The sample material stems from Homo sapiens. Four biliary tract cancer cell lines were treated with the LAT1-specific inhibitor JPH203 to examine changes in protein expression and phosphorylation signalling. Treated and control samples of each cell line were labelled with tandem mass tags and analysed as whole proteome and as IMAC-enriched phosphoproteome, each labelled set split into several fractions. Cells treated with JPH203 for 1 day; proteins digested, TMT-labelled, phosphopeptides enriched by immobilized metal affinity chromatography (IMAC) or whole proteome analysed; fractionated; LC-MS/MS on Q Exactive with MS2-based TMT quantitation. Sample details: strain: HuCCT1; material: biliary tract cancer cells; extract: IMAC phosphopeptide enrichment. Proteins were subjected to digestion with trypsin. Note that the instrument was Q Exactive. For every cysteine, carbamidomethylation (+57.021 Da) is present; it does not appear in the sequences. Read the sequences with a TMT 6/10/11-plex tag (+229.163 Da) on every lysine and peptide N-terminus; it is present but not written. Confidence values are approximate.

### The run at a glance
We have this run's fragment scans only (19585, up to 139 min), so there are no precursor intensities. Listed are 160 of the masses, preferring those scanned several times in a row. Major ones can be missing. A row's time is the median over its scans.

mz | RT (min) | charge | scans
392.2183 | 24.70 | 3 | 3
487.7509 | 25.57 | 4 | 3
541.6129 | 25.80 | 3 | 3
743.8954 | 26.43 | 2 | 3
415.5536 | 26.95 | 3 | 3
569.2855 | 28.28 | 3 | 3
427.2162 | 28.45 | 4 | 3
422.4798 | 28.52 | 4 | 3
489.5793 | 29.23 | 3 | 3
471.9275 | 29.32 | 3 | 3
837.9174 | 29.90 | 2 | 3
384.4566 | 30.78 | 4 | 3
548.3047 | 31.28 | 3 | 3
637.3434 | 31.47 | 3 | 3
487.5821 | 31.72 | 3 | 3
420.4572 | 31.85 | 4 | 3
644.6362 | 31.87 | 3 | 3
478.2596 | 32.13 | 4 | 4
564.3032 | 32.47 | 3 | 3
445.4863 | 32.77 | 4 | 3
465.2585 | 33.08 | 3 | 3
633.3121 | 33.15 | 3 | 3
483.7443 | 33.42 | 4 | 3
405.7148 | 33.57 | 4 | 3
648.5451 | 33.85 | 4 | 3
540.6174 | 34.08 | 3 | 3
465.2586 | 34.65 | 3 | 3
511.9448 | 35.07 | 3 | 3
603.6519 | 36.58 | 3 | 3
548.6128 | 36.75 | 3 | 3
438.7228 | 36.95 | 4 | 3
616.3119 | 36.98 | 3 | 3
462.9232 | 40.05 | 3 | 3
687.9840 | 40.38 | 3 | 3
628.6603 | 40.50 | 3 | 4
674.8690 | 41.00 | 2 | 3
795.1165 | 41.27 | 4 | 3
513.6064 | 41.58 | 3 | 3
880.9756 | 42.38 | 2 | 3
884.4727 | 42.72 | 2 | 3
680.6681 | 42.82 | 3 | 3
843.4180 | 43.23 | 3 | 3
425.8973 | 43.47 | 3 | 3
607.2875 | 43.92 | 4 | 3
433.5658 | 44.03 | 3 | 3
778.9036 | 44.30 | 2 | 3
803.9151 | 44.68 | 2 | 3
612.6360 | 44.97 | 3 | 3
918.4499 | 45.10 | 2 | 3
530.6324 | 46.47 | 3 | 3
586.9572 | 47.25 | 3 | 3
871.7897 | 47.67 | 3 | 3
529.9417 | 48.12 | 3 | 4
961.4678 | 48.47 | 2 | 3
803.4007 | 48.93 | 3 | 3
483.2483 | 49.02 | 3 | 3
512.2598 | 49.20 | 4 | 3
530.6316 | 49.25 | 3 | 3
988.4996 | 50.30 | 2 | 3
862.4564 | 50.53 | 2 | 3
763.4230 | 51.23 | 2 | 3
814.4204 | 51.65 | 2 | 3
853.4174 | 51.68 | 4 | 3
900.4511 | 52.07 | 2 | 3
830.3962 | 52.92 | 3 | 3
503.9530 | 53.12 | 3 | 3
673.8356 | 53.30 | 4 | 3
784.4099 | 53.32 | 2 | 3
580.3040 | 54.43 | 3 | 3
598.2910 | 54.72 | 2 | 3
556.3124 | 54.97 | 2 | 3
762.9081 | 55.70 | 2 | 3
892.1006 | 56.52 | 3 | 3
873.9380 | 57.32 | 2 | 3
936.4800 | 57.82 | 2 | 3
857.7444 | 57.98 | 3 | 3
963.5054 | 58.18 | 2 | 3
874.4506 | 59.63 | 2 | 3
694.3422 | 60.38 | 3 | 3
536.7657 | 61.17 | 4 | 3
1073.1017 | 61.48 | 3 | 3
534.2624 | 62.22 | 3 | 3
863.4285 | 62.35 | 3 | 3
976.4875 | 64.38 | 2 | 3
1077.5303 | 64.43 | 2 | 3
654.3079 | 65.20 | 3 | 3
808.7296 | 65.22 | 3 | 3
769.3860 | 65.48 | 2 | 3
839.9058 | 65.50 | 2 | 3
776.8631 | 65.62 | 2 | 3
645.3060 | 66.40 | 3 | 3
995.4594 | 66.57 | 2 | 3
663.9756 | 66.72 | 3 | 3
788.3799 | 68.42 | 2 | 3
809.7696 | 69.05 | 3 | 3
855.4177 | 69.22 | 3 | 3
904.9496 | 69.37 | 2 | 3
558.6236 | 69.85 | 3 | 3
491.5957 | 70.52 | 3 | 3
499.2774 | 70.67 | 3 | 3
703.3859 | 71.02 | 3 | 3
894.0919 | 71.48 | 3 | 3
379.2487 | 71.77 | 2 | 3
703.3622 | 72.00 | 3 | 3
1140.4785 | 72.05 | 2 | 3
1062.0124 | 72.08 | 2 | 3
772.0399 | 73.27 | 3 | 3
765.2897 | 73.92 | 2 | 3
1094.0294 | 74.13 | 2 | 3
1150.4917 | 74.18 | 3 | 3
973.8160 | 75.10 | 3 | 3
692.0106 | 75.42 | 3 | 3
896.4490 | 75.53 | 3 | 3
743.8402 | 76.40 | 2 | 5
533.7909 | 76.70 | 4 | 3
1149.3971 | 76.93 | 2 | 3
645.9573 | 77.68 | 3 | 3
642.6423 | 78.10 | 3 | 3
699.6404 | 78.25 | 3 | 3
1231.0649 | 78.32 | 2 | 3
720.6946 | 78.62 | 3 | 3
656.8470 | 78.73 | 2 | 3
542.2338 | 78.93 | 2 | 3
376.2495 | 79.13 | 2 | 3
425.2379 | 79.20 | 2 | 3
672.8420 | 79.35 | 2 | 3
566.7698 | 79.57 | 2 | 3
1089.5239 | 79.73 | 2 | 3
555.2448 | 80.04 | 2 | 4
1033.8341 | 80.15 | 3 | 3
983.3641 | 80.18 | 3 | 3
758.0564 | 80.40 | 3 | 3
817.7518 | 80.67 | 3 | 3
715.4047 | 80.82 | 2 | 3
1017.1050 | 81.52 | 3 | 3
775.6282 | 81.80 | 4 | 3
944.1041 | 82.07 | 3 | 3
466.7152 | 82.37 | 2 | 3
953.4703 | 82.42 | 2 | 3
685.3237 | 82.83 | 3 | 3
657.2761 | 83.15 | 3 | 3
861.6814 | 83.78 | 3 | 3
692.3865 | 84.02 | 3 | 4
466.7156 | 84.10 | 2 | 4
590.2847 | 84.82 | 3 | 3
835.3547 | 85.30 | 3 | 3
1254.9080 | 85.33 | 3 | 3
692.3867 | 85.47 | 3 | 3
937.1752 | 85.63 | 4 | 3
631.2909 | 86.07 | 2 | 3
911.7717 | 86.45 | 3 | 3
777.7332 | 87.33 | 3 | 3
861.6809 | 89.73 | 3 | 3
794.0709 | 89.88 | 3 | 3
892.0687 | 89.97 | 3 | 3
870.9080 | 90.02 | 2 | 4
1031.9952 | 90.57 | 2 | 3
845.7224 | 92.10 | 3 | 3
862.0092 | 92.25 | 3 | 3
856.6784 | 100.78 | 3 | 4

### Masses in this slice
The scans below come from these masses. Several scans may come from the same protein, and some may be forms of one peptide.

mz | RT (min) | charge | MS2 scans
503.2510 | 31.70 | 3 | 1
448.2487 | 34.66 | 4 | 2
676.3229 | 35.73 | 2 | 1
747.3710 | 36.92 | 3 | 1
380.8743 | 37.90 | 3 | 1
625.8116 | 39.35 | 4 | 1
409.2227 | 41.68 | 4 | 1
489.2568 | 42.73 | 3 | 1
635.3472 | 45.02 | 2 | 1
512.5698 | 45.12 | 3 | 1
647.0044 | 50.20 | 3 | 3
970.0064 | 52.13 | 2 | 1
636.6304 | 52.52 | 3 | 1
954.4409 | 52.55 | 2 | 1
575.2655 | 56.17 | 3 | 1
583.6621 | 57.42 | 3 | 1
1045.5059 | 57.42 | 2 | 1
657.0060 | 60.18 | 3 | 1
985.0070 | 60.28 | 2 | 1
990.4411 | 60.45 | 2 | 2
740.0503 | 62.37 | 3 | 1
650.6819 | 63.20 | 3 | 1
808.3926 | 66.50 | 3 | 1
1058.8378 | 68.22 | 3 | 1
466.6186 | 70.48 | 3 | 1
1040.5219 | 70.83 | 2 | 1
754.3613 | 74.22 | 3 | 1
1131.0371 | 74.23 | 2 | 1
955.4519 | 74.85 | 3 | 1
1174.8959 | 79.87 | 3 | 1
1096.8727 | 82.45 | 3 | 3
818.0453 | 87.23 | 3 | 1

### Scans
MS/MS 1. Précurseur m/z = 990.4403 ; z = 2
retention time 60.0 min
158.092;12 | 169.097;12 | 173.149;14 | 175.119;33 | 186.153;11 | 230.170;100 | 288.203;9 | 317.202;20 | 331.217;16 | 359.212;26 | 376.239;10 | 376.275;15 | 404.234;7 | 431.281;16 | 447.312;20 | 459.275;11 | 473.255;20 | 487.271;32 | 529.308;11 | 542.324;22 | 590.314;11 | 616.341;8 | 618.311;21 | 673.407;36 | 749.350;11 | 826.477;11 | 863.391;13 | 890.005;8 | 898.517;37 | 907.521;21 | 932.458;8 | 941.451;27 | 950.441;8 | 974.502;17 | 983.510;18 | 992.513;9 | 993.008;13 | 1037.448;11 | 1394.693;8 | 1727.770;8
Fragment annotation: 175.12 [y1 +R] | 288.20 [y2 +L] | 359.21 [b1 +E] | 487.27 [b2 +Q] | 618.31 [b3 +M] | 749.35 [b4 +M] | 863.39 [b5 +N] | 1037.45 [b7 +SS] | 158.09 [y1-NH3] | 331.22 [a1] | 459.28 [a2] | 590.31 [a3] | 941.45 [precursor-H3PO4^2] | 230.17 [tag ion]
Matches:
1) EQMMNSSIS(ph)SGSGSLR, probability 30%
2) EQMMNSSISS(ph)GSGSLR, probability 20%
3) EQMMNSSISSGSGS(ph)LR, probability 20%
4) EQMMNSSISSGS(ph)GSLR, probability 15%
Source protein: Disks large homolog 1 (DLG1, Q12959)

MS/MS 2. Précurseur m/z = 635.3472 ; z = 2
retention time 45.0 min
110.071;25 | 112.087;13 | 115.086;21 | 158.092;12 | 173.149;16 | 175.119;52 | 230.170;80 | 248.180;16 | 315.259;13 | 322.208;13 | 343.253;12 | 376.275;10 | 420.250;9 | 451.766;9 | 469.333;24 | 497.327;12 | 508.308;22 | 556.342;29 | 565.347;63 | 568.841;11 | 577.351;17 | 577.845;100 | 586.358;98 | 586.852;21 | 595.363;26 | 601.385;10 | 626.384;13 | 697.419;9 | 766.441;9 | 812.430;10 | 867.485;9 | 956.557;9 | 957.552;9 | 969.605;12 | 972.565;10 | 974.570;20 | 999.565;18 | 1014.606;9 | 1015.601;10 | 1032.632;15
Fragment annotation: 175.12 [y1 +R] | 343.25 [b1 +L] | 322.21 [b4^2 +GSR] | 158.09 [y1-NH3] | 626.38 [b4-NH3] | 697.42 [b5-NH3] | 315.26 [a1] | 586.36 [precursor-H3PO4^2] | 112.09 [imm(R-NH3)] | 230.17 [tag ion]
Matches:
1) LGSRAS(ph)TLR, probability 50%
2) LGSRAST(ph)LR, probability 35%
Source protein: Multivesicular body subunit 12A (MVB12A, Q96EY5)

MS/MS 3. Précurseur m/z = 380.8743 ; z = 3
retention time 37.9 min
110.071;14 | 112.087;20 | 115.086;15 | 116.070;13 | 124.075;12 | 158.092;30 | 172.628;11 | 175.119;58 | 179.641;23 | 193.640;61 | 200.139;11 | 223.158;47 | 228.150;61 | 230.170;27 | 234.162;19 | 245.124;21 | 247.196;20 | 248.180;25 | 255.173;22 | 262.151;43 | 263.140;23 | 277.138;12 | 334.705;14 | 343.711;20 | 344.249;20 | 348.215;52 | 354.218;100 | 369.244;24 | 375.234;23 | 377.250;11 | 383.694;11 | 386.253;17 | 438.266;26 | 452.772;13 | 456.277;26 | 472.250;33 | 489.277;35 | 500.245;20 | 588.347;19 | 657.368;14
Fragment annotation: 175.12 [y1 +R] | 262.15 [y2 +S] | 375.23 [y3 +L] | 489.28 [y4 +N] | 588.35 [y5 +V] | 193.64 [b1^2 +R] | 277.14 [b2^2 +S(ph)] | 383.69 [b4^2 +VN] | 158.09 [y1-NH3] | 245.12 [y2-NH3] | 472.25 [y4-NH3] | 657.37 [y6-H3PO4] | 228.15 [b2-H3PO4^2] | 334.71 [b4-H3PO4^2] | 348.22 [precursor-H3PO4^3] | 112.09 [imm(R-NH3)] | 230.17 [tag ion]
Matches:
1) RS(ph)VNLSR, probability 99%
Source protein: [F-actin]-monooxygenase MICAL2 (MICAL2, O94851)

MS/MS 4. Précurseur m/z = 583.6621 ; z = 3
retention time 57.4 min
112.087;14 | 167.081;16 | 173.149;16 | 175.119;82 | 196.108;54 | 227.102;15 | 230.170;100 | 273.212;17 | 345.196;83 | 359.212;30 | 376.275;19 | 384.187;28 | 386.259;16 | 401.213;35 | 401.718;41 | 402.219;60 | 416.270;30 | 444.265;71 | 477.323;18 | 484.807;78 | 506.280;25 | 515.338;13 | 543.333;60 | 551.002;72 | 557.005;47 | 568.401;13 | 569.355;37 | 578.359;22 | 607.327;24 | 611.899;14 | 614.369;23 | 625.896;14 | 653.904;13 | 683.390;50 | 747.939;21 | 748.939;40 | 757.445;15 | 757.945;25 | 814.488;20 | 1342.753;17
Fragment annotation: 175.12 [y1 +R] | 401.21 [y3 +PE] | 484.81 [y6^2 +PKL] | 345.20 [b1 +D] | 444.27 [b2 +V] | 543.33 [b3 +V] | 614.37 [b4 +A] | 384.19 [y3-NH3] | 653.90 [y10-H3PO4^2] | 683.39 [b5-H3PO4] | 569.36 [b7-H3PO4^2] | 625.90 [b8-H3PO4^2] | 416.27 [a2] | 515.34 [a3] | 551.00 [precursor-H3PO4^3] | 227.10 [int(PE)] | 568.40 [int(PKL)] | 112.09 [imm(R-NH3)] | 230.17 [tag ion]
Matches:
1) DVVAS(ph)PKLPER, probability 99%
Source protein: Beta/gamma crystallin domain-containing protein 1 (CRYBG1, Q9Y4K1)

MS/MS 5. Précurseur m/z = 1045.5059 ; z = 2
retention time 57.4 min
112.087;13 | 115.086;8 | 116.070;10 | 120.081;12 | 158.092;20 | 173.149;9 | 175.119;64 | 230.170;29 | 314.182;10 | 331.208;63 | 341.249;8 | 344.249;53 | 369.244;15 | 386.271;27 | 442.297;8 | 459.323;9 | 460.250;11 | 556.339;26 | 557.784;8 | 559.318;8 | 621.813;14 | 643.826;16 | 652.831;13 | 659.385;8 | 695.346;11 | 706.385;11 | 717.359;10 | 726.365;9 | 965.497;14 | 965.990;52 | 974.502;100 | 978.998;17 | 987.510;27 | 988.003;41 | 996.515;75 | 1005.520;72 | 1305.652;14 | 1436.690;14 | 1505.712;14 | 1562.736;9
Fragment annotation: 175.12 [y1 +R] | 331.21 [y3 +GV] | 460.25 [y4 +E] | 559.32 [y5 +V] | 706.39 [y6 +F] | 1305.65 [y12] | 1436.69 [y13 +M] | 386.27 [b1 +R] | 158.09 [y1-NH3] | 314.18 [y3-NH3] | 1505.71 [y14-H3PO4] | 556.34 [b3-H3PO4] | 643.83 [b10-H3PO4^2] | 717.36 [b11-H3PO4^2] | 459.32 [a2] | 996.52 [precursor-H3PO4^2] | 112.09 [imm(R-NH3)] | 120.08 [imm(F)] | 230.17 [tag ion]
Matches:
1) RTS(ph)MGGTQQQFVEGVR, probability 95%
Source protein: Catenin beta-1 (CTNNB1, P35222)

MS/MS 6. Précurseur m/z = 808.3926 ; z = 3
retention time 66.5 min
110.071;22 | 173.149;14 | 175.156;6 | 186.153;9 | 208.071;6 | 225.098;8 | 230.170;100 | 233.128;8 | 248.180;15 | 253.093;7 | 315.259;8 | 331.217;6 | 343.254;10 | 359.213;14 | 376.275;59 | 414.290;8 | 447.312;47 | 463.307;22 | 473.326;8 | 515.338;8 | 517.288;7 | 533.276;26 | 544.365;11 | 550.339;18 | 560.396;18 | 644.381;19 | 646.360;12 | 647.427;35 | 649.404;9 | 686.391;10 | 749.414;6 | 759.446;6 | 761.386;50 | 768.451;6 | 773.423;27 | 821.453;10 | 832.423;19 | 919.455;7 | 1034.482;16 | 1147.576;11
Fragment annotation: 376.28 [y1 +K] | 447.31 [y2 +A] | 560.40 [y3 +L] | 647.43 [y4 +S] | 533.28 [b3 +SSE] | 646.36 [b4 +L] | 761.39 [b5 +D] | 832.42 [b6 +A] | 919.46 [b7 +S] | 1034.48 [b8 +D] | 230.17 [tag ion]
Matches:
1) SSELDASDSSSS(ph)SNLSLAK, probability 20%
2) SSELDASDS(ph)SSSSNLSLAK, probability 20%
3) SSELDASDSSS(ph)SSNLSLAK, probability 20%
4) SSELDASDSSSSS(ph)NLSLAK, probability 20%
Source protein: MAP/microtubule affinity-regulating kinase 3 (MARK3, P27448), if the peptide is right

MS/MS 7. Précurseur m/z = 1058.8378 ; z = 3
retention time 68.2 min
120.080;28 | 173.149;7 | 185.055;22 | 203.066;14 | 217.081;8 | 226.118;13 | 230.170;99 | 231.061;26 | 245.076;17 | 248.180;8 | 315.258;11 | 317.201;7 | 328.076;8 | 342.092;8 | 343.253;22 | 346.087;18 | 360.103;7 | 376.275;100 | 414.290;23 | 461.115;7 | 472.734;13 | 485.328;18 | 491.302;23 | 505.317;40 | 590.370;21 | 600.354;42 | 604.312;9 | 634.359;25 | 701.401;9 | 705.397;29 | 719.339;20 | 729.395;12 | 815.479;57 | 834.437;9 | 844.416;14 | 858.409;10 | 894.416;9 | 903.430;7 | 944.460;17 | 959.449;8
Fragment annotation: 376.28 [y1 +K] | 491.30 [y2 +D] | 590.37 [y3 +V] | 815.48 [y5 +PQ] | 317.20 [b1 +S] | 604.31 [b4 +SAE] | 719.34 [b5 +D] | 701.40 [y4-NH3] | 858.41 [b6-NH3] | 944.46 [b7-H3PO4] | 472.73 [b7-H3PO4^2] | 120.08 [imm(F)] | 230.17 [tag ion]
Matches:
1) SSAEDRS(ph)PENTGSSVAVDNFPQVDK, probability 85%
Source protein: Coiled-coil domain-containing protein 186 (CCDC186, Q7Z3E2)

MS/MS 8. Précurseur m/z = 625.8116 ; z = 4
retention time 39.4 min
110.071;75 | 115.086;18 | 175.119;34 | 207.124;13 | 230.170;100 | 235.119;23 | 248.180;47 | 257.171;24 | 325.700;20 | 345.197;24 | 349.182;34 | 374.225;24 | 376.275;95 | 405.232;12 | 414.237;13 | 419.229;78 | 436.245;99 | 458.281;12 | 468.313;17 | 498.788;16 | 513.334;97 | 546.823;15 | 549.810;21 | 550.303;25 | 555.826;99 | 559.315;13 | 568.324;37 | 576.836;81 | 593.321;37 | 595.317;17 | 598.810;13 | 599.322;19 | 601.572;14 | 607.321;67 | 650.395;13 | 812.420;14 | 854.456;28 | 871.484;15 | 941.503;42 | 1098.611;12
Fragment annotation: 376.28 [y1 +K] | 513.33 [y2 +H] | 257.17 [y2^2] | 650.40 [y3 +H] | 325.70 [y3^2] | 374.23 [y4^2 +P] | 871.48 [b6] | 436.25 [b6^2] | 1098.61 [b8 +LN] | 549.81 [b8^2] | 607.32 [b9^2 +N(deam)] | 595.32 [y9-H3PO4^2] | 468.31 [b2-NH3] | 854.46 [b6-NH3] | 598.81 [b9-NH3^2] | 207.12 [int(PH-CO)] | 235.12 [int(PH)] | 110.07 [imm(H)] | 230.17 [tag ion]
Matches:
1) VRPSSDLNN(deam)S(ph)TGQSPHHK, probability 65%
2) VRPSSDLNNSTGQS(ph)PHHK at M+1, probability 15%
Source protein: MAP/microtubule affinity-regulating kinase 3 (MARK3, P27448), if the peptide is right

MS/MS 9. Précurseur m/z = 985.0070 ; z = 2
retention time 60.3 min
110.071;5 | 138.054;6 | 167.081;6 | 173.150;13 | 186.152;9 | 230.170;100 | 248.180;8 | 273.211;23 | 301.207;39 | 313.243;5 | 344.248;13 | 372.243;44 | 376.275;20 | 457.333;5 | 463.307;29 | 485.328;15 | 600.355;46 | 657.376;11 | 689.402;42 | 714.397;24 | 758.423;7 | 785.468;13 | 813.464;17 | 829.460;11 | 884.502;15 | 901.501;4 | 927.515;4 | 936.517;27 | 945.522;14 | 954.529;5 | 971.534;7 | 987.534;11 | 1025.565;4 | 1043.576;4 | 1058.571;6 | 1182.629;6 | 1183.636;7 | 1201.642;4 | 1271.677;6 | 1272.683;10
Fragment annotation: 376.28 [y1 +K] | 463.31 [y2 +S] | 689.40 [y4 +PE] | 301.21 [b1 +A] | 372.24 [b2 +A] | 485.33 [b3 +L] | 600.36 [b4 +D] | 657.38 [b5 +G] | 714.40 [b6 +G] | 813.46 [b7 +V] | 884.50 [b8 +A] | 971.53 [b9 +S] | 758.42 [y5-H3PO4] | 829.46 [y6-H3PO4] | 987.53 [y8-H3PO4] | 1058.57 [y9-H3PO4] | 1271.68 [y12-H3PO4] | 1182.63 [b12-H3PO4] | 273.21 [a1] | 344.25 [a2] | 457.33 [a3] | 785.47 [a7] | 230.17 [tag ion] | 1183.64 [b12-H3PO4+i]
Matches:
1) AALDGGVASAAS(ph)PESK, probability 99%
Source protein: Beta/gamma crystallin domain-containing protein 1 (CRYBG1, Q9Y4K1)

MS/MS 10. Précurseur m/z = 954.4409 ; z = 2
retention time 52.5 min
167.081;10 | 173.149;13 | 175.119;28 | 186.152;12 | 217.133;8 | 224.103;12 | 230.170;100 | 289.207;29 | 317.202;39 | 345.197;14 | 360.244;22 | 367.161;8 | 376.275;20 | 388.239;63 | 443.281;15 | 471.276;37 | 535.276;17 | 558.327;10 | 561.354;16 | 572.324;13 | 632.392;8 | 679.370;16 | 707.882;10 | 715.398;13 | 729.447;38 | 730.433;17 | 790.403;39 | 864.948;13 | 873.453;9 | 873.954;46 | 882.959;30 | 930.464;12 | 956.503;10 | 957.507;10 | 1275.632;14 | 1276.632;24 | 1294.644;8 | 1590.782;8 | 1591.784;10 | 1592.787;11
Fragment annotation: 175.12 [y1 +R] | 790.40 [y8] | 317.20 [b1 +S] | 388.24 [b2 +A] | 535.28 [b3 +M(ox)] | 930.46 [y10-H3PO4] | 471.28 [b3-CH4SO] | 715.40 [b5-CH4SO] | 1275.63 [b11-H3PO4] | 289.21 [a1] | 360.24 [a2] | 230.17 [tag ion]
Matches:
1) SAM(ox)PFTAS(ph)PASSTTAR, probability 75%
2) SAM(ox)PFT(ph)ASPASSTTAR, probability 10%
Source protein: PDZ and LIM domain protein 1 (PDLIM1, O00151)

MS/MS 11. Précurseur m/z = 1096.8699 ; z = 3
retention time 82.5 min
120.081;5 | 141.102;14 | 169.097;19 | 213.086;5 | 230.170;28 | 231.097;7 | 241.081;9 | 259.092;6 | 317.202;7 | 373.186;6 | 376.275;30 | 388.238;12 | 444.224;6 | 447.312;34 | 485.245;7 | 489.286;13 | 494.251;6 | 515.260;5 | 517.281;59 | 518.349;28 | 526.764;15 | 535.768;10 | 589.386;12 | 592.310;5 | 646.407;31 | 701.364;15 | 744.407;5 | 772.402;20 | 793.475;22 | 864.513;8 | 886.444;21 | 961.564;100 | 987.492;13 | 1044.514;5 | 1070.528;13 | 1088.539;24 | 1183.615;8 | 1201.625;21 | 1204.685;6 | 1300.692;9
Fragment annotation: no ion series assigned
Matches: unidentified

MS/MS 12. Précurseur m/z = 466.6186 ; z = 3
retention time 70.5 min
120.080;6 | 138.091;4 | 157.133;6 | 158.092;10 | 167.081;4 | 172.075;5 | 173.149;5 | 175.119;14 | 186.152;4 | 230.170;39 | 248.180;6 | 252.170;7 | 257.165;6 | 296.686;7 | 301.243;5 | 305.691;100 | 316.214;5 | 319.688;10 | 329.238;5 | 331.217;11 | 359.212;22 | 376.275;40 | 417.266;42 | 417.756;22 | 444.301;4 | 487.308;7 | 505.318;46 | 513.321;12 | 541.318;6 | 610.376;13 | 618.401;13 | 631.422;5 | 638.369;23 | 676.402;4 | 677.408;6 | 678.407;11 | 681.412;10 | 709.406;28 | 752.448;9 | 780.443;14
Fragment annotation: 376.28 [y1 +K] | 329.24 [b1 +V] | 541.32 [b3 +PD] | 638.37 [b4 +P] | 301.24 [a1] | 513.32 [a3] | 610.38 [a4] | 230.17 [tag ion]
Matches:
1) VPDPSPVTK, probability 98%
Source protein: Beta/gamma crystallin domain-containing protein 1 (CRYBG1, Q9Y4K1)

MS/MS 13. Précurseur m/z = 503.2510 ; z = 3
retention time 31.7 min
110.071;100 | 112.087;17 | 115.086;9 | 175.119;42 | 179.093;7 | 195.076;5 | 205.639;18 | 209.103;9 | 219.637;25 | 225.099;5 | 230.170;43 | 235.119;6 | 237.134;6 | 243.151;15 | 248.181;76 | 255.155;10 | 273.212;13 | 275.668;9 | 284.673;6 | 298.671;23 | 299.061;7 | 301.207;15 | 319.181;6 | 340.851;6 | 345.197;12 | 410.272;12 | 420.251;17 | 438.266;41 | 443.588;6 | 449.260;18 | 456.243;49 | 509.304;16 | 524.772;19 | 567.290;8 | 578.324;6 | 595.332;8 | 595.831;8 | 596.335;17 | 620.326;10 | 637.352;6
Fragment annotation: 175.12 [y1 +R] | 243.15 [y4^2 +PGR] | 301.21 [b1 +A] | 438.27 [b2 +H] | 219.64 [b2^2] | 509.30 [b3 +A] | 255.16 [b3^2] | 596.34 [b4 +S] | 298.67 [b4^2] | 420.25 [b2-H2O] | 578.32 [b4-H2O] | 273.21 [a1] | 410.27 [a2] | 209.10 [int(HA)] | 110.07 [imm(H)] | 112.09 [imm(R-NH3)] | 230.17 [tag ion]
Matches:
1) AHASLM(ox)S(ph)PGRR, probability 98%
Source protein: Protein NPAT (NPAT, Q14207)

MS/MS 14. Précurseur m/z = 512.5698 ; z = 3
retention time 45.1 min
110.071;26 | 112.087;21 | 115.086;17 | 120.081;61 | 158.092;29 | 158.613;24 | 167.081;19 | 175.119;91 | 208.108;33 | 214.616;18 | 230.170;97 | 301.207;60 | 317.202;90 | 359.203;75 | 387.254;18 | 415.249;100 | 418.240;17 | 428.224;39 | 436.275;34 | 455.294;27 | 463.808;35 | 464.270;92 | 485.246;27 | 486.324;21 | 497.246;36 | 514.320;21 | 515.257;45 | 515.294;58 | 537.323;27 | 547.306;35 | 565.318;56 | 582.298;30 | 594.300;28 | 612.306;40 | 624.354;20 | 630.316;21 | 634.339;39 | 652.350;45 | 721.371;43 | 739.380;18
Fragment annotation: 175.12 [y1 +R] | 359.20 [y3 +PS] | 317.20 [b1 +S] | 464.27 [b2 +F] | 565.32 [b3 +T] | 652.35 [b4 +S] | 739.38 [b5 +S] | 158.09 [y1-NH3] | 428.22 [y4-H3PO4] | 214.62 [y4-H3PO4^2] | 515.26 [y5-H3PO4] | 612.31 [y6-H3PO4] | 547.31 [b3-H2O] | 634.34 [b4-H2O] | 721.37 [b5-H2O] | 436.28 [a2] | 537.32 [a3] | 624.35 [a4] | 112.09 [imm(R-NH3)] | 120.08 [imm(F)] | 230.17 [tag ion]
Matches:
1) SFTSSSPSS(ph)PSR, probability 95%
Source protein: Sorbin and SH3 domain-containing protein 2 (SORBS2, O94875)

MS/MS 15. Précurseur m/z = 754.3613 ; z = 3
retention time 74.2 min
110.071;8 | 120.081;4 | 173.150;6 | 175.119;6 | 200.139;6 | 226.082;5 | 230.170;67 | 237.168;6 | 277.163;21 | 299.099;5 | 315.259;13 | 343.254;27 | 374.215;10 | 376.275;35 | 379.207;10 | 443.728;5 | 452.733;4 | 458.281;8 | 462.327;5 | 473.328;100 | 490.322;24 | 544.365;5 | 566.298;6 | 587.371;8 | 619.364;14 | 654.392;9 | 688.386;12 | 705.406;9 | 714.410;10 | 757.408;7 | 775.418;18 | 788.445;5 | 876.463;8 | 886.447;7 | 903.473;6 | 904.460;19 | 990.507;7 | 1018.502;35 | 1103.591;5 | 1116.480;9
Fragment annotation: 376.28 [y1 +K] | 473.33 [y2 +P] | 237.17 [y2^2] | 587.37 [y3 +N] | 788.45 [y5 +SN] | 903.47 [y6 +D] | 343.25 [b1 +L] | 490.32 [b2 +F] | 619.36 [b3 +E] | 1116.48 [b7] | 886.45 [y6-NH3] | 443.73 [y6-NH3^2] | 688.39 [b4-H3PO4] | 775.42 [b5-H3PO4] | 904.46 [b6-H3PO4] | 1018.50 [b7-H3PO4] | 315.26 [a1] | 462.33 [a2] | 120.08 [imm(F)] | 230.17 [tag ion]
Matches:
1) LFES(ph)SENIEDSNNPK, probability 65%
2) LFESS(ph)ENIEDSNNPK, probability 30%
Source protein: Protein EVI2B (EVI2B, P34910)

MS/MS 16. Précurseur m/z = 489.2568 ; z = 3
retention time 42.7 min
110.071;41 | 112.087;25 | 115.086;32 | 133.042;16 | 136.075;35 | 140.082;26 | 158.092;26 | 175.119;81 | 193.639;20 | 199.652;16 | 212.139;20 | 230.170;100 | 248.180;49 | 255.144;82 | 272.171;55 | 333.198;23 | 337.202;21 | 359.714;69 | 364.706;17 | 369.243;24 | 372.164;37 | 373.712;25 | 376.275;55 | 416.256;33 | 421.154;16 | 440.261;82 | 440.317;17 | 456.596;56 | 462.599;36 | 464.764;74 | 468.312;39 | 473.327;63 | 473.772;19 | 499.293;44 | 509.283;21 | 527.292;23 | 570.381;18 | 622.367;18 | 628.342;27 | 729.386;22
Fragment annotation: 175.12 [y1 +R] | 272.17 [y2 +P] | 440.26 [y4 +PA] | 193.64 [b1^2 +R] | 373.71 [b4^2 +VCT] | 158.09 [y1-NH3] | 255.14 [y2-NH3] | 509.28 [y5-H3PO4] | 622.37 [y6-H3PO4] | 468.31 [b2-NH3] | 628.34 [b3-NH3] | 729.39 [b4-NH3] | 364.71 [b4-H2O^2] | 464.76 [b6-H3PO4^2] | 456.60 [precursor-H3PO4^3] | 112.09 [imm(R-NH3)] | 133.04 [imm(C(cam))] | 230.17 [tag ion]
Matches:
1) RVCTIS(ph)PAPR, probability 85%
2) RVCT(ph)ISPAPR, probability 10%
Source protein: Protein CBFA2T2 (CBFA2T2, O43439)

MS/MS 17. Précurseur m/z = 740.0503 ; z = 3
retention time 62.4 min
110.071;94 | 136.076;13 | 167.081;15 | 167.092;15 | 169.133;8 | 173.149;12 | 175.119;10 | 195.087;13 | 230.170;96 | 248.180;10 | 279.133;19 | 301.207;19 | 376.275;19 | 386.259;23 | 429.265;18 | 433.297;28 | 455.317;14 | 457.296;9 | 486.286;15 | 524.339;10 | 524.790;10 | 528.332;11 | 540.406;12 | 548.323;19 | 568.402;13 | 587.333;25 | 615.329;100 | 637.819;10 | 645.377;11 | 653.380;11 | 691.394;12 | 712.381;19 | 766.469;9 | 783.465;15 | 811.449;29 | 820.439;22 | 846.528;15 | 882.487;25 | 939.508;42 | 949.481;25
Fragment annotation: 279.13 [y2 +PY] | 846.53 [y5 +PKI] | 301.21 [b1 +A] | 429.27 [b2 +Q] | 486.29 [b3 +G] | 615.33 [b4 +E] | 712.38 [b5 +P] | 811.45 [b6 +V] | 882.49 [b7 +A] | 939.51 [b8 +G] | 637.82 [b11-H3PO4^2] | 587.33 [a4] | 167.09 [int(GH-CO)] | 195.09 [int(GH)] | 455.32 [int(PK)] | 568.40 [int(PKI)] | 110.07 [imm(H)] | 136.08 [imm(Y)] | 230.17 [tag ion]
Matches:
1) AQGEPVAGHES(ph)PKIPY, probability 99%
Source protein: Protein transport protein Sec31A (SEC31A, O94979)

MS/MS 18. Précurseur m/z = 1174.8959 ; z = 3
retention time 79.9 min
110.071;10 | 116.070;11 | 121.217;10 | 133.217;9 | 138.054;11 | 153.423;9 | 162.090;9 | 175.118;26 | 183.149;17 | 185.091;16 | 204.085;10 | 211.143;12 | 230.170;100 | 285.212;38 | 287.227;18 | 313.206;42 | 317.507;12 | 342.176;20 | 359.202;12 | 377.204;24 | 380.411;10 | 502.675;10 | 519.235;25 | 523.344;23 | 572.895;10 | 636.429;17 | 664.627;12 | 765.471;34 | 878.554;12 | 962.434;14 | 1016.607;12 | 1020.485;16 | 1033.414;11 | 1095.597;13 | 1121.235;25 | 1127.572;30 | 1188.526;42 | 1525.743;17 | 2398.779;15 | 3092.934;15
Fragment annotation: 175.12 [y1 +R] | 359.20 [y3 +PS] | 519.24 [y4 +C] | 962.43 [y9] | 1188.53 [y11 +PE] | 377.20 [b1 +M(ox)] | 342.18 [y3-NH3] | 523.34 [b3-CH4SO] | 636.43 [b4-CH4SO] | 765.47 [b5-CH4SO] | 878.55 [b6-CH4SO] | 230.17 [tag ion]
Matches:
1) M(ox)PLLELGGETTPPLSTERS(ph)PEAVGSECPSR, probability 40%
2) M(ox)PLLELGGETT(ph)PPLSTERSPEAVGSECPSR, probability 5%
Source protein: Beta/gamma crystallin domain-containing protein 1 (CRYBG1, Q9Y4K1), if the peptide is right

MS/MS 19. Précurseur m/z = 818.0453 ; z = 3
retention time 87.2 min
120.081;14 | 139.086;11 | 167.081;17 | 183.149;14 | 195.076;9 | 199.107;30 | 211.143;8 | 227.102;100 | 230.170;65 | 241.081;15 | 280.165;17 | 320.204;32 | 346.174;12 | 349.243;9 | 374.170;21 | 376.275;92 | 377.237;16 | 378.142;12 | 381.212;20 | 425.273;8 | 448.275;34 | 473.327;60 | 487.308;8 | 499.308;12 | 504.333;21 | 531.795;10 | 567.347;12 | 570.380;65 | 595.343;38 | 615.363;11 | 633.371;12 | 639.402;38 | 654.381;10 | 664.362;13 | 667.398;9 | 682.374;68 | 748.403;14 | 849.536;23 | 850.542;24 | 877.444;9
Fragment annotation: 376.28 [y1 +K] | 504.33 [y2 +Q] | 633.37 [y3 +E] | 748.40 [y4 +D] | 877.44 [y5 +E] | 377.24 [b1 +F] | 448.28 [b2 +A] | 595.34 [b3 +F] | 682.37 [b4 +S] | 487.31 [y2-NH3] | 615.36 [y3-H2O] | 664.36 [b4-H2O] | 349.24 [a1] | 567.35 [a3] | 654.38 [a4] | 378.14 [int(PLS(ph))] | 120.08 [imm(F)] | 230.17 [tag ion]
Matches:
1) FAFSPLS(ph)EEEEEDEQK, probability 70%
2) FAFS(ph)PLSEEEEEDEQK, probability 30%
Source protein: Transmembrane protein 87A (TMEM87A, Q8NBN3)

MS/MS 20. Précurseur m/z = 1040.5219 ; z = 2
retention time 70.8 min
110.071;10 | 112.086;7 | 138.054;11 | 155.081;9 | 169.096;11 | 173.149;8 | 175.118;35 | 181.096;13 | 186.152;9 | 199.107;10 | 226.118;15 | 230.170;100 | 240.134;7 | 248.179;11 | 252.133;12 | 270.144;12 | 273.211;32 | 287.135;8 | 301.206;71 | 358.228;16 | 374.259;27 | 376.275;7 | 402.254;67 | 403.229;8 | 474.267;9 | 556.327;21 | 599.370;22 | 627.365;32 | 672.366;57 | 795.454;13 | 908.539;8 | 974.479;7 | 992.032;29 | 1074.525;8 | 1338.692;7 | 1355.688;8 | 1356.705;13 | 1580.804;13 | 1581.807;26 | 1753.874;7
Fragment annotation: 175.12 [y1 +R] | 403.23 [y3 +VE] | 474.27 [y4 +A] | 672.37 [y6 +PT] | 301.21 [b1 +A] | 402.25 [b2 +T] | 556.33 [b4 +PG] | 627.37 [b5 +A] | 795.45 [b7 +PA] | 908.54 [b8 +L] | 287.14 [y2-NH3] | 1074.53 [y10-H3PO4] | 1355.69 [y13-H3PO4] | 1580.80 [y16-H3PO4] | 273.21 [a1] | 374.26 [a2] | 599.37 [a5] | 155.08 [int(PG)] | 169.10 [int(AP)] | 181.10 [int(TP-H2O)] | 199.11 [int(TP)] | 226.12 [int(PGA)] | 240.13 [int(APA)] | 252.13 [int(PTA-H2O)] | 270.14 [int(PTA)] | 112.09 [imm(R-NH3)] | 230.17 [tag ion]
Matches:
1) ATPGAPALTSMT(ph)PTAVER, probability 60%
2) ATPGAPALTS(ph)MTPTAVER, probability 20%
3) ATPGAPALT(ph)SMTPTAVER, probability 20%
Source protein: Protein HIRA (HIRA, P54198)

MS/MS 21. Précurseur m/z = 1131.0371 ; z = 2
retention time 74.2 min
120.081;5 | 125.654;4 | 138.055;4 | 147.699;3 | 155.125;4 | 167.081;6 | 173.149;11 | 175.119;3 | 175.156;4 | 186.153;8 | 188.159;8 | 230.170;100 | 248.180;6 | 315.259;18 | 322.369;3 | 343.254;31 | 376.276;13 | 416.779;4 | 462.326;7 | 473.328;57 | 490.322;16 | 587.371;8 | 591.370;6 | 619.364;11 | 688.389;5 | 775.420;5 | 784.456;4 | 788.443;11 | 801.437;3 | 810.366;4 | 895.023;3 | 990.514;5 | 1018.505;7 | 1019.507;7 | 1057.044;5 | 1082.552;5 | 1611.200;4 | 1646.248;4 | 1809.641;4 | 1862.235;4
Fragment annotation: 376.28 [y1 +K] | 473.33 [y2 +P] | 587.37 [y3 +N] | 788.44 [y5 +SN] | 343.25 [b1 +L] | 490.32 [b2 +F] | 619.36 [b3 +E] | 688.39 [b4-H3PO4] | 775.42 [b5-H3PO4] | 1018.51 [b7-H3PO4] | 315.26 [a1] | 462.33 [a2] | 591.37 [a3] | 120.08 [imm(F)] | 230.17 [tag ion] | 1019.51 [b7-H3PO4+i]
Matches:
1) LFES(ph)SENIEDSNNPK, probability 70%
2) LFESS(ph)ENIEDSNNPK, probability 30%
Source protein: Protein EVI2B (EVI2B, P34910)

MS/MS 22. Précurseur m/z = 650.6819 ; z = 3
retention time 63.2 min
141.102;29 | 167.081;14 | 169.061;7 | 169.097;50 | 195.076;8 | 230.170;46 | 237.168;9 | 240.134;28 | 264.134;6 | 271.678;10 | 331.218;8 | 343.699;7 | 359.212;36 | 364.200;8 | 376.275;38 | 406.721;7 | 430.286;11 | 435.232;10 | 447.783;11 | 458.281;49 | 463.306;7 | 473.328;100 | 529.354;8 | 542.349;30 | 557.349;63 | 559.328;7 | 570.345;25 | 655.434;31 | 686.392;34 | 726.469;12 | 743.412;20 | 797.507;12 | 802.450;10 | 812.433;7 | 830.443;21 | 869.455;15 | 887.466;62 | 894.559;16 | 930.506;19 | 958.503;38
Fragment annotation: 376.28 [y1 +K] | 473.33 [y2 +P] | 237.17 [y2^2] | 958.50 [b6] | 726.47 [y5-H3PO4] | 797.51 [y6-H3PO4] | 894.56 [y7-H3PO4] | 447.78 [y7-H3PO4^2] | 930.51 [a6] | 230.17 [tag ion]
Matches:
1) ITLPS(ph)HPALGT(ph)PK, probability 75%
2) IT(ph)LPSHPALGT(ph)PK, probability 15%
Source protein: Histone deacetylase complex subunit SAP130 (SAP130, Q9H0E3)

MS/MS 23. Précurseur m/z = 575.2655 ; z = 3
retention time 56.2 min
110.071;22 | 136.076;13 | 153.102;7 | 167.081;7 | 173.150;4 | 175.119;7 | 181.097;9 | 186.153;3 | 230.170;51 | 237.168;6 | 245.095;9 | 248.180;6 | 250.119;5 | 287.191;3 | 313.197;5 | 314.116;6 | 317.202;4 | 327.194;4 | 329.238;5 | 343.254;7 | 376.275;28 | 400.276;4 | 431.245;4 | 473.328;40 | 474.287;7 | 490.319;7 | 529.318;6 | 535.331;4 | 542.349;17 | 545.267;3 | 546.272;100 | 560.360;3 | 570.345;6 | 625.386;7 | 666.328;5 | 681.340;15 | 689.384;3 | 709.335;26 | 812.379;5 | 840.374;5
Fragment annotation: 376.28 [y1 +K] | 473.33 [y2 +P] | 237.17 [y2^2] | 287.19 [b1 +G] | 431.25 [b3 +SG] | 546.27 [b4 +D] | 709.34 [b5 +Y] | 840.37 [b6 +M] | 542.35 [y3-H3PO4] | 689.38 [y4-H3PO4] | 681.34 [a5] | 812.38 [a6] | 245.10 [int(PM(ox))] | 136.08 [imm(Y)] | 230.17 [tag ion]
Matches:
1) GSGDYMPM(ox)S(ph)PK, probability 98%
Source protein: Insulin receptor substrate 1 (IRS1, P35568)

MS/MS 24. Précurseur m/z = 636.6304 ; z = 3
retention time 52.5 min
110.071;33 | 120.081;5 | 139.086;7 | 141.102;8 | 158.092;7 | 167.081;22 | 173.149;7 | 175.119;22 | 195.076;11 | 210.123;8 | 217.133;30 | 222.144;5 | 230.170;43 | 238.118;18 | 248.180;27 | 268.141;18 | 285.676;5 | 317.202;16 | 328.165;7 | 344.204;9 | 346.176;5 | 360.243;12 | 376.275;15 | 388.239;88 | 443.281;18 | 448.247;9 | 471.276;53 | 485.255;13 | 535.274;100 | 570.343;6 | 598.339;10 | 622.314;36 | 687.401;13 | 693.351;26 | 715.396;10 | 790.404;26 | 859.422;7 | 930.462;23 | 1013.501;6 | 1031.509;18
Fragment annotation: 175.12 [y1 +R] | 448.25 [y4 +TTA] | 622.31 [y6 +SS] | 693.35 [y7 +A] | 790.40 [y8 +P] | 317.20 [b1 +S] | 388.24 [b2 +A] | 535.27 [b3 +M(ox)] | 158.09 [y1-NH3] | 859.42 [y9-H3PO4] | 930.46 [y10-H3PO4] | 1031.51 [y11-H3PO4] | 471.28 [b3-CH4SO] | 715.40 [b5-CH4SO] | 360.24 [a2] | 328.17 [int(PFT-H2O)] | 346.18 [int(PFT)] | 120.08 [imm(F)] | 230.17 [tag ion]
Matches:
1) SAM(ox)PFTAS(ph)PASSTTAR, probability 98%
Source protein: PDZ and LIM domain protein 1 (PDLIM1, O00151)

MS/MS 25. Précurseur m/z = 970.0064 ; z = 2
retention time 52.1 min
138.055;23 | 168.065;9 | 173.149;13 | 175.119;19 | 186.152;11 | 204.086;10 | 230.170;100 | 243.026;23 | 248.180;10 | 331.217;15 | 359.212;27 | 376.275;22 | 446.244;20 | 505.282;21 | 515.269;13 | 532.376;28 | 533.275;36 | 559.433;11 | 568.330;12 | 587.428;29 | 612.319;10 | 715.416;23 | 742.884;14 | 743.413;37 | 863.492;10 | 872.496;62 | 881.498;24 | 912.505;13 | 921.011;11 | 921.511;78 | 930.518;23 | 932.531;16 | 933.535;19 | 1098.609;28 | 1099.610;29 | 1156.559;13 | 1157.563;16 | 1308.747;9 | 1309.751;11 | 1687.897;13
Fragment annotation: 376.28 [y1 +K] | 532.38 [y2 +R] | 932.53 [y6] | 359.21 [b1 +E] | 446.24 [b2 +S] | 533.28 [b3 +S] | 743.41 [b5 +PI] | 1098.61 [y8-H3PO4] | 1308.75 [y10-H3PO4] | 515.27 [b3-H2O] | 612.32 [b4-H2O] | 331.22 [a1] | 505.28 [a3] | 715.42 [a5] | 921.01 [precursor-H3PO4^2] | 230.17 [tag ion] | 933.54 [y6+i] | 1099.61 [y8-H3PO4+i] | 1309.75 [y10-H3PO4+i]
Matches:
1) ESSPIPS(ph)PTSDRK, probability 90%
Source protein: Spectrin beta chain, non-erythrocytic 1 (SPTBN1, Q01082)

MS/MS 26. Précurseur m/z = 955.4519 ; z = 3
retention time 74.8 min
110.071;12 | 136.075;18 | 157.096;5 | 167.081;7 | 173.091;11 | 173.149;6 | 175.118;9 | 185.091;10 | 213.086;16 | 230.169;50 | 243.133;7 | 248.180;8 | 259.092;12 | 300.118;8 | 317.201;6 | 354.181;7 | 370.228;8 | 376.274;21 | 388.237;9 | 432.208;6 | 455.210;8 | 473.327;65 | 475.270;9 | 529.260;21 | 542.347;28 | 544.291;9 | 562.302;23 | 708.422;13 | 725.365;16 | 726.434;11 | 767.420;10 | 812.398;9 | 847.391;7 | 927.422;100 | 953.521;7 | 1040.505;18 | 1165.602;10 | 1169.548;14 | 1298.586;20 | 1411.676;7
Fragment annotation: 376.27 [y1 +K] | 473.33 [y2 +P] | 317.20 [b1 +S] | 388.24 [b2 +A] | 475.27 [b3 +S] | 562.30 [b4 +S] | 725.37 [b5 +Y] | 812.40 [b6 +S] | 927.42 [b7 +D] | 1040.51 [b8 +I] | 1169.55 [b9 +E] | 1298.59 [b10 +E] | 1411.68 [b11 +I] | 542.35 [y3-H3PO4] | 726.43 [y5-H3PO4] | 370.23 [b2-H2O] | 544.29 [b4-H2O] | 157.10 [int(PS-CO)] | 167.08 [int(PS-H2O)] | 173.09 [int(AT)] | 185.09 [int(PS)] | 213.09 [int(PD)] | 243.13 [int(IE)] | 259.09 [int(EE)] | 300.12 [int(PDS)] | 136.08 [imm(Y)] | 230.17 [tag ion]
Matches:
1) SASSYSDIEEIATPDSSAPSS(ph)PK, probability 95%
Source protein: Neuron navigator 1 (NAV1, Q8NEY1)

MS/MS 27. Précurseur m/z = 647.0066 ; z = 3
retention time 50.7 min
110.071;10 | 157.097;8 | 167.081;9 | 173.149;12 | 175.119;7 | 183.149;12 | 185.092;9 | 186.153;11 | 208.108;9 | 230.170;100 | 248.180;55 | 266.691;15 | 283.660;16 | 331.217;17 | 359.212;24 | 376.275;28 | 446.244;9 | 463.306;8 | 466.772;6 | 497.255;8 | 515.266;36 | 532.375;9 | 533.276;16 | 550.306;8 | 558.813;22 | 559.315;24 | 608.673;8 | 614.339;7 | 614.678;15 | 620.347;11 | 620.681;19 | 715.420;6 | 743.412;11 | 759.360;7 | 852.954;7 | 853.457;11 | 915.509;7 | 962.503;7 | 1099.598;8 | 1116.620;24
The same neutral mass as scan 25, in a different charge state. A modification may sit on another residue here, which would move the fragments between the two sites. Shared peaks include that scan's b1, b2, y1 and y2.
Fragment annotation: 376.28 [y1 +K] | 532.38 [y2 +R] | 266.69 [y2^2] | 466.77 [y6^2] | 1116.62 [y8 +PS] | 558.81 [y8^2] | 359.21 [b1 +E] | 446.24 [b2 +S] | 915.51 [y6-NH3] | 1099.60 [y8-NH3] | 550.31 [y8-NH3^2] | 515.27 [b3-H3PO4] | 331.22 [a1] | 614.34 [precursor-H3PO4^3] | 230.17 [tag ion] | 559.32 [y8^2+i] | 614.68 [precursor-H3PO4^3+i]
Matches:
1) ESS(ph)PIPSPTSDRK, probability 70%
2) ESSPIPS(ph)PTSDRK, probability 15%
Source protein: Spectrin beta chain, non-erythrocytic 1 (SPTBN1, Q01082)

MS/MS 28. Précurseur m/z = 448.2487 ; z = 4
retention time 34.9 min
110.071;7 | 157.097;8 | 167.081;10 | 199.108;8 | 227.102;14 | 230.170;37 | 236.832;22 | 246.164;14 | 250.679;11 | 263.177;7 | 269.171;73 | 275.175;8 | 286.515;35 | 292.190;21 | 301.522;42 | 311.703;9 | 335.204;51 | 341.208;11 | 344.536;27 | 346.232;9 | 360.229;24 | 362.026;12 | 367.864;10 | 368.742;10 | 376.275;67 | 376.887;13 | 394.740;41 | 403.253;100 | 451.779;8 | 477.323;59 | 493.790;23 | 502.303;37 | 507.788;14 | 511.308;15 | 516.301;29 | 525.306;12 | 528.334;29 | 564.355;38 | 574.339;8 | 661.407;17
Fragment annotation: 376.28 [y1 +K] | 477.32 [y2 +T] | 564.36 [y3 +S] | 661.41 [y4 +P] | 368.74 [b4^2] | 246.16 [b4^3] | 263.18 [b2-NH3^2] | 311.70 [b3-NH3^2] | 360.23 [b4-NH3^2] | 403.25 [b5-H3PO4^2] | 451.78 [b6-H3PO4^2] | 516.30 [b7-H3PO4^2] | 230.17 [tag ion]
Matches:
1) RRPPS(ph)PEPSTK, probability 99%
Source protein: Spectrin beta chain, non-erythrocytic 1 (SPTBN1, Q01082)

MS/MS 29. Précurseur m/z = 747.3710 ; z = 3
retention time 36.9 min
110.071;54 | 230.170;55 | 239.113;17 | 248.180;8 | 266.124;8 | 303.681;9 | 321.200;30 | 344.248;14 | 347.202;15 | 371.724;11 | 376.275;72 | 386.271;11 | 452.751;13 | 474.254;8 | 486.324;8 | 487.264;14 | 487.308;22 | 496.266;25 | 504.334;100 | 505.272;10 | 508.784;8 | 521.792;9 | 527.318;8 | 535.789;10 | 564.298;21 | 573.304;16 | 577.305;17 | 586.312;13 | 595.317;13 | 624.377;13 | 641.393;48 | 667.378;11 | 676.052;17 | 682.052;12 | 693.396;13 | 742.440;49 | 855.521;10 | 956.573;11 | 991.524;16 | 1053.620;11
Fragment annotation: 376.28 [y1 +K] | 504.33 [y2 +Q] | 641.39 [y3 +H] | 321.20 [y3^2] | 742.44 [y4 +T] | 371.72 [y4^2] | 855.52 [y5 +I] | 956.57 [y6 +T] | 1053.62 [y7 +P] | 527.32 [y7^2] | 386.27 [b1 +R] | 624.38 [b3 +TH] | 486.32 [y2-H2O] | 487.31 [y2-NH3] | 693.40 [b4-H3PO4] | 347.20 [b4-H3PO4^2] | 239.11 [int(TH)] | 266.12 [int(HQ)] | 110.07 [imm(H)] | 230.17 [tag ion]
Matches:
1) RTHS(ph)AGTS(ph)PTITHQK, probability 65%
2) RTHS(ph)AGT(ph)SPTITHQK, probability 30%
Source protein: Insulin receptor substrate 1 (IRS1, P35568)

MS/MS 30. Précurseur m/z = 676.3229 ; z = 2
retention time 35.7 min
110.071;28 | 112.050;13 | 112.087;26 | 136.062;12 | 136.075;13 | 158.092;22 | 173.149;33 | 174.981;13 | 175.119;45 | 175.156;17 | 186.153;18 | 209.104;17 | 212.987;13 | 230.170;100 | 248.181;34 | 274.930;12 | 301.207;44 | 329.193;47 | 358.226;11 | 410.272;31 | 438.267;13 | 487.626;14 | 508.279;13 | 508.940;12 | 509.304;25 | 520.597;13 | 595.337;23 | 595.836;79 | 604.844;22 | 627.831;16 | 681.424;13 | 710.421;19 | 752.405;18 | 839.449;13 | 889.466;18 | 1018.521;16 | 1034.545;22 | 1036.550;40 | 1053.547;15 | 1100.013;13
Compared with scan 13, this peptide measures about 156.10 Da lighter. Shared peaks include scan 13's b1, b2, b3 and y1.
Fragment annotation: 175.12 [y1 +R] | 329.19 [y3 +PG] | 301.21 [b1 +A] | 438.27 [b2 +H] | 509.30 [b3 +A] | 158.09 [y1-NH3] | 410.27 [a2] | 110.07 [imm(H)] | 112.09 [imm(R-NH3)] | 230.17 [tag ion]
Matches:
1) AHASLM(ox)S(ph)PGR, probability 70%
2) AHAS(ph)LM(ox)SPGR, probability 30%
Source protein: Protein NPAT (NPAT, Q14207)

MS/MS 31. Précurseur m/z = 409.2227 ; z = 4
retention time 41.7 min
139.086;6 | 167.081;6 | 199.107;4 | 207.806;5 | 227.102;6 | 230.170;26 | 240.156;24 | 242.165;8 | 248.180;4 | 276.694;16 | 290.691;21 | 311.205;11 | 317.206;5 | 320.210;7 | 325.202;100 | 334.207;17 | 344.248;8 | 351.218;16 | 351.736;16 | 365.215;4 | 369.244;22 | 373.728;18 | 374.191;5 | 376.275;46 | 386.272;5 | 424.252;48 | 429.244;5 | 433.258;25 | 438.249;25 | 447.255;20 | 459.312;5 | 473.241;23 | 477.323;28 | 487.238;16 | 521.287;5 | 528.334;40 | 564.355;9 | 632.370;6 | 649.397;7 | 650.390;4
Relative to scan 28, this peptide measures about 156.10 Da lighter. Recurring here: scan 28's y1, y2 and y3. Moved by the same mass, divided by the ion's charge: that scan's b4^2 to 290.69 (b3^2 here).
Fragment annotation: 376.28 [y1 +K] | 477.32 [y2 +T] | 564.36 [y3 +S] | 386.27 [b1 +R] | 242.17 [b2^2 +P] | 290.69 [b3^2 +P] | 374.19 [b4^2 +S(ph)] | 487.24 [b6^2 +PE] | 459.31 [y2-H2O] | 649.40 [b4-H3PO4] | 325.20 [b4-H3PO4^2] | 373.73 [b5-H3PO4^2] | 438.25 [b6-H3PO4^2] | 199.11 [int(PE-CO)] | 227.10 [int(PE)] | 230.17 [tag ion]
Matches:
1) RPPS(ph)PEPSTK, probability 99%
Source protein: Spectrin beta chain, non-erythrocytic 1 (SPTBN1, Q01082)

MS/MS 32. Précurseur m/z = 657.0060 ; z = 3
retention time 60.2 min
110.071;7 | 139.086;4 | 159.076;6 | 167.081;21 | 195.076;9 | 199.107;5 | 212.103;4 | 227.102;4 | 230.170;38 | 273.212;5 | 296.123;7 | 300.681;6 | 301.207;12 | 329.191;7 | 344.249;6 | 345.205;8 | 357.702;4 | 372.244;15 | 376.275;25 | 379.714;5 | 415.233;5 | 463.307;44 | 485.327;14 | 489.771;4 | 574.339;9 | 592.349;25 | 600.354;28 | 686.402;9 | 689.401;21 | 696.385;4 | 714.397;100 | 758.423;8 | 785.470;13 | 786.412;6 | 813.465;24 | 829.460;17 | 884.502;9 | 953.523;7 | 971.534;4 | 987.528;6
Same neutral mass as scan 9, in a different charge state and at about the same time. The peaks in common include that scan's b4, b6, b7, b8, b9, y1, y2 and y4.
Fragment annotation: 376.28 [y1 +K] | 463.31 [y2 +S] | 592.35 [y3 +E] | 689.40 [y4 +P] | 345.21 [y4^2] | 301.21 [b1 +A] | 372.24 [b2 +A] | 485.33 [b3 +L] | 600.35 [b4 +D] | 714.40 [b6 +GG] | 813.47 [b7 +V] | 884.50 [b8 +A] | 971.53 [b9 +S] | 574.34 [y3-H2O] | 758.42 [y5-H3PO4] | 379.71 [y5-H3PO4^2] | 829.46 [y6-H3PO4] | 415.23 [y6-H3PO4^2] | 987.53 [y8-H3PO4] | 696.39 [b6-H2O] | 953.52 [b9-H2O] | 273.21 [a1] | 344.25 [a2] | 686.40 [a6] | 785.47 [a7] | 159.08 [int(AS)] | 199.11 [int(PE-CO)] | 227.10 [int(PE)] | 230.17 [tag ion]
Matches:
1) AALDGGVASAAS(ph)PESK, probability 99%
Source protein: Beta/gamma crystallin domain-containing protein 1 (CRYBG1, Q9Y4K1)

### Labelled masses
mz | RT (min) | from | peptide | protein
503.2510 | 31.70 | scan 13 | AHASLM(ox)S(ph)PGRR | NPAT
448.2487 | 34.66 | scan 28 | RRPPS(ph)PEPSTK | SPTBN1
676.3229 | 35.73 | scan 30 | AHASLM(ox)S(ph)PGR (site uncertain) | NPAT
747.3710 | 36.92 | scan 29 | RTHS(ph)AGTS(ph)PTITHQK (site uncertain) | IRS1
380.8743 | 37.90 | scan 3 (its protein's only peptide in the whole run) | RS(ph)VNLSR | MICAL2 (rests on one peptide)
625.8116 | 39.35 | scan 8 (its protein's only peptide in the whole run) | VRPSSDLNN(deam)S(ph)TGQSPHHK (uncertain) | MARK3, if the peptide is right (rests on one peptide)
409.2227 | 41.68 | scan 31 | RPPS(ph)PEPSTK | SPTBN1
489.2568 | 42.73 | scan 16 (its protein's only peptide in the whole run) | RVCTIS(ph)PAPR (site uncertain) | CBFA2T2 (rests on one peptide)
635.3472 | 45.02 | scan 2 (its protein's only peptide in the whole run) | LGSRAS(ph)TLR (site uncertain) | MVB12A (rests on one peptide)
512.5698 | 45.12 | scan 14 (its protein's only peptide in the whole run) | SFTSSSPSS(ph)PSR | SORBS2 (rests on one peptide)
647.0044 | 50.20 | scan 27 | ESS(ph)PIPSPTSDRK (site uncertain) | SPTBN1
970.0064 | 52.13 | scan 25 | ESSPIPS(ph)PTSDRK | SPTBN1
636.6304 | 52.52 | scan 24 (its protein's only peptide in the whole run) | SAM(ox)PFTAS(ph)PASSTTAR | PDLIM1 (rests on one peptide)
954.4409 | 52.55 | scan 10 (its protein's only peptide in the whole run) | SAM(ox)PFTAS(ph)PASSTTAR (site uncertain) | PDLIM1 (rests on one peptide)
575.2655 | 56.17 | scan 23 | GSGDYMPM(ox)S(ph)PK | IRS1
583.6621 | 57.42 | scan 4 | DVVAS(ph)PKLPER | CRYBG1
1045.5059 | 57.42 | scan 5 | RTS(ph)MGGTQQQFVEGVR | CTNNB1
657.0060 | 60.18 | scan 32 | AALDGGVASAAS(ph)PESK | CRYBG1
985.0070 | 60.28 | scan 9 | AALDGGVASAAS(ph)PESK | CRYBG1
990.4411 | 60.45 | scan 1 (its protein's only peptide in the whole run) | EQMMNSSIS(ph)SGSGSLR (site uncertain) | DLG1 (rests on one peptide)
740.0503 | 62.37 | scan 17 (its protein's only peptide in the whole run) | AQGEPVAGHES(ph)PKIPY | SEC31A (rests on one peptide)
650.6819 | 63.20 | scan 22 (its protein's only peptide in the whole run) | ITLPS(ph)HPALGT(ph)PK (site uncertain) | SAP130 (rests on one peptide)
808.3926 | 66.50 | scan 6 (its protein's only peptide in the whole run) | SSELDASDSSSS(ph)SNLSLAK (only a guess) | MARK3, if the peptide is right (rests on one peptide)
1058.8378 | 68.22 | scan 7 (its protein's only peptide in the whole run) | SSAEDRS(ph)PENTGSSVAVDNFPQVDK | CCDC186 (rests on one peptide)
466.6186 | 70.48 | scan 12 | VPDPSPVTK | CRYBG1
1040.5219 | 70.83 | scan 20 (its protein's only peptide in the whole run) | ATPGAPALTSMT(ph)PTAVER (site uncertain) | HIRA (rests on one peptide)
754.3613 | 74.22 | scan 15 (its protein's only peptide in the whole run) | LFES(ph)SENIEDSNNPK (site uncertain) | EVI2B (rests on one peptide)
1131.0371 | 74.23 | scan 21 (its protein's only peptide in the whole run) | LFES(ph)SENIEDSNNPK (site uncertain) | EVI2B (rests on one peptide)
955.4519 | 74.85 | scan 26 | SASSYSDIEEIATPDSSAPSS(ph)PK | NAV1
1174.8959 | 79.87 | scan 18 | M(ox)PLLELGGETTPPLSTERS(ph)PEAVGSECPSR (only a guess) | CRYBG1, if the peptide is right
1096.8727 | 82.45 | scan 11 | unknown | -
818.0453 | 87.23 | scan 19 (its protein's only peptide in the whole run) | FAFSPLS(ph)EEEEEDEQK (site uncertain) | TMEM87A (rests on one peptide)

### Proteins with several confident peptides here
- Scans 4, 9, 12 and 32: 3 peptides of Beta/gamma crystallin domain-containing protein 1 (CRYBG1, Q9Y4K1). These scans cover residues 153-163, 472-487 and 545-553 of its 2131 residues. Scan 18 may belong here too.
- Scans 13 and 30: 2 peptides of Protein NPAT (NPAT, Q14207). These scans cover residues 201-211 of its 1427 residues.
- Scans 23 and 29: 2 peptides of Insulin receptor substrate 1 (IRS1, P35568). These scans cover residues 524-538 and 628-638 of its 1242 residues.
- Scans 25, 27, 28 and 31: 3 peptides of Spectrin beta chain, non-erythrocytic 1 (SPTBN1, Q01082). These scans cover residues 2098-2108 and 2163-2175 of its 2364 residues.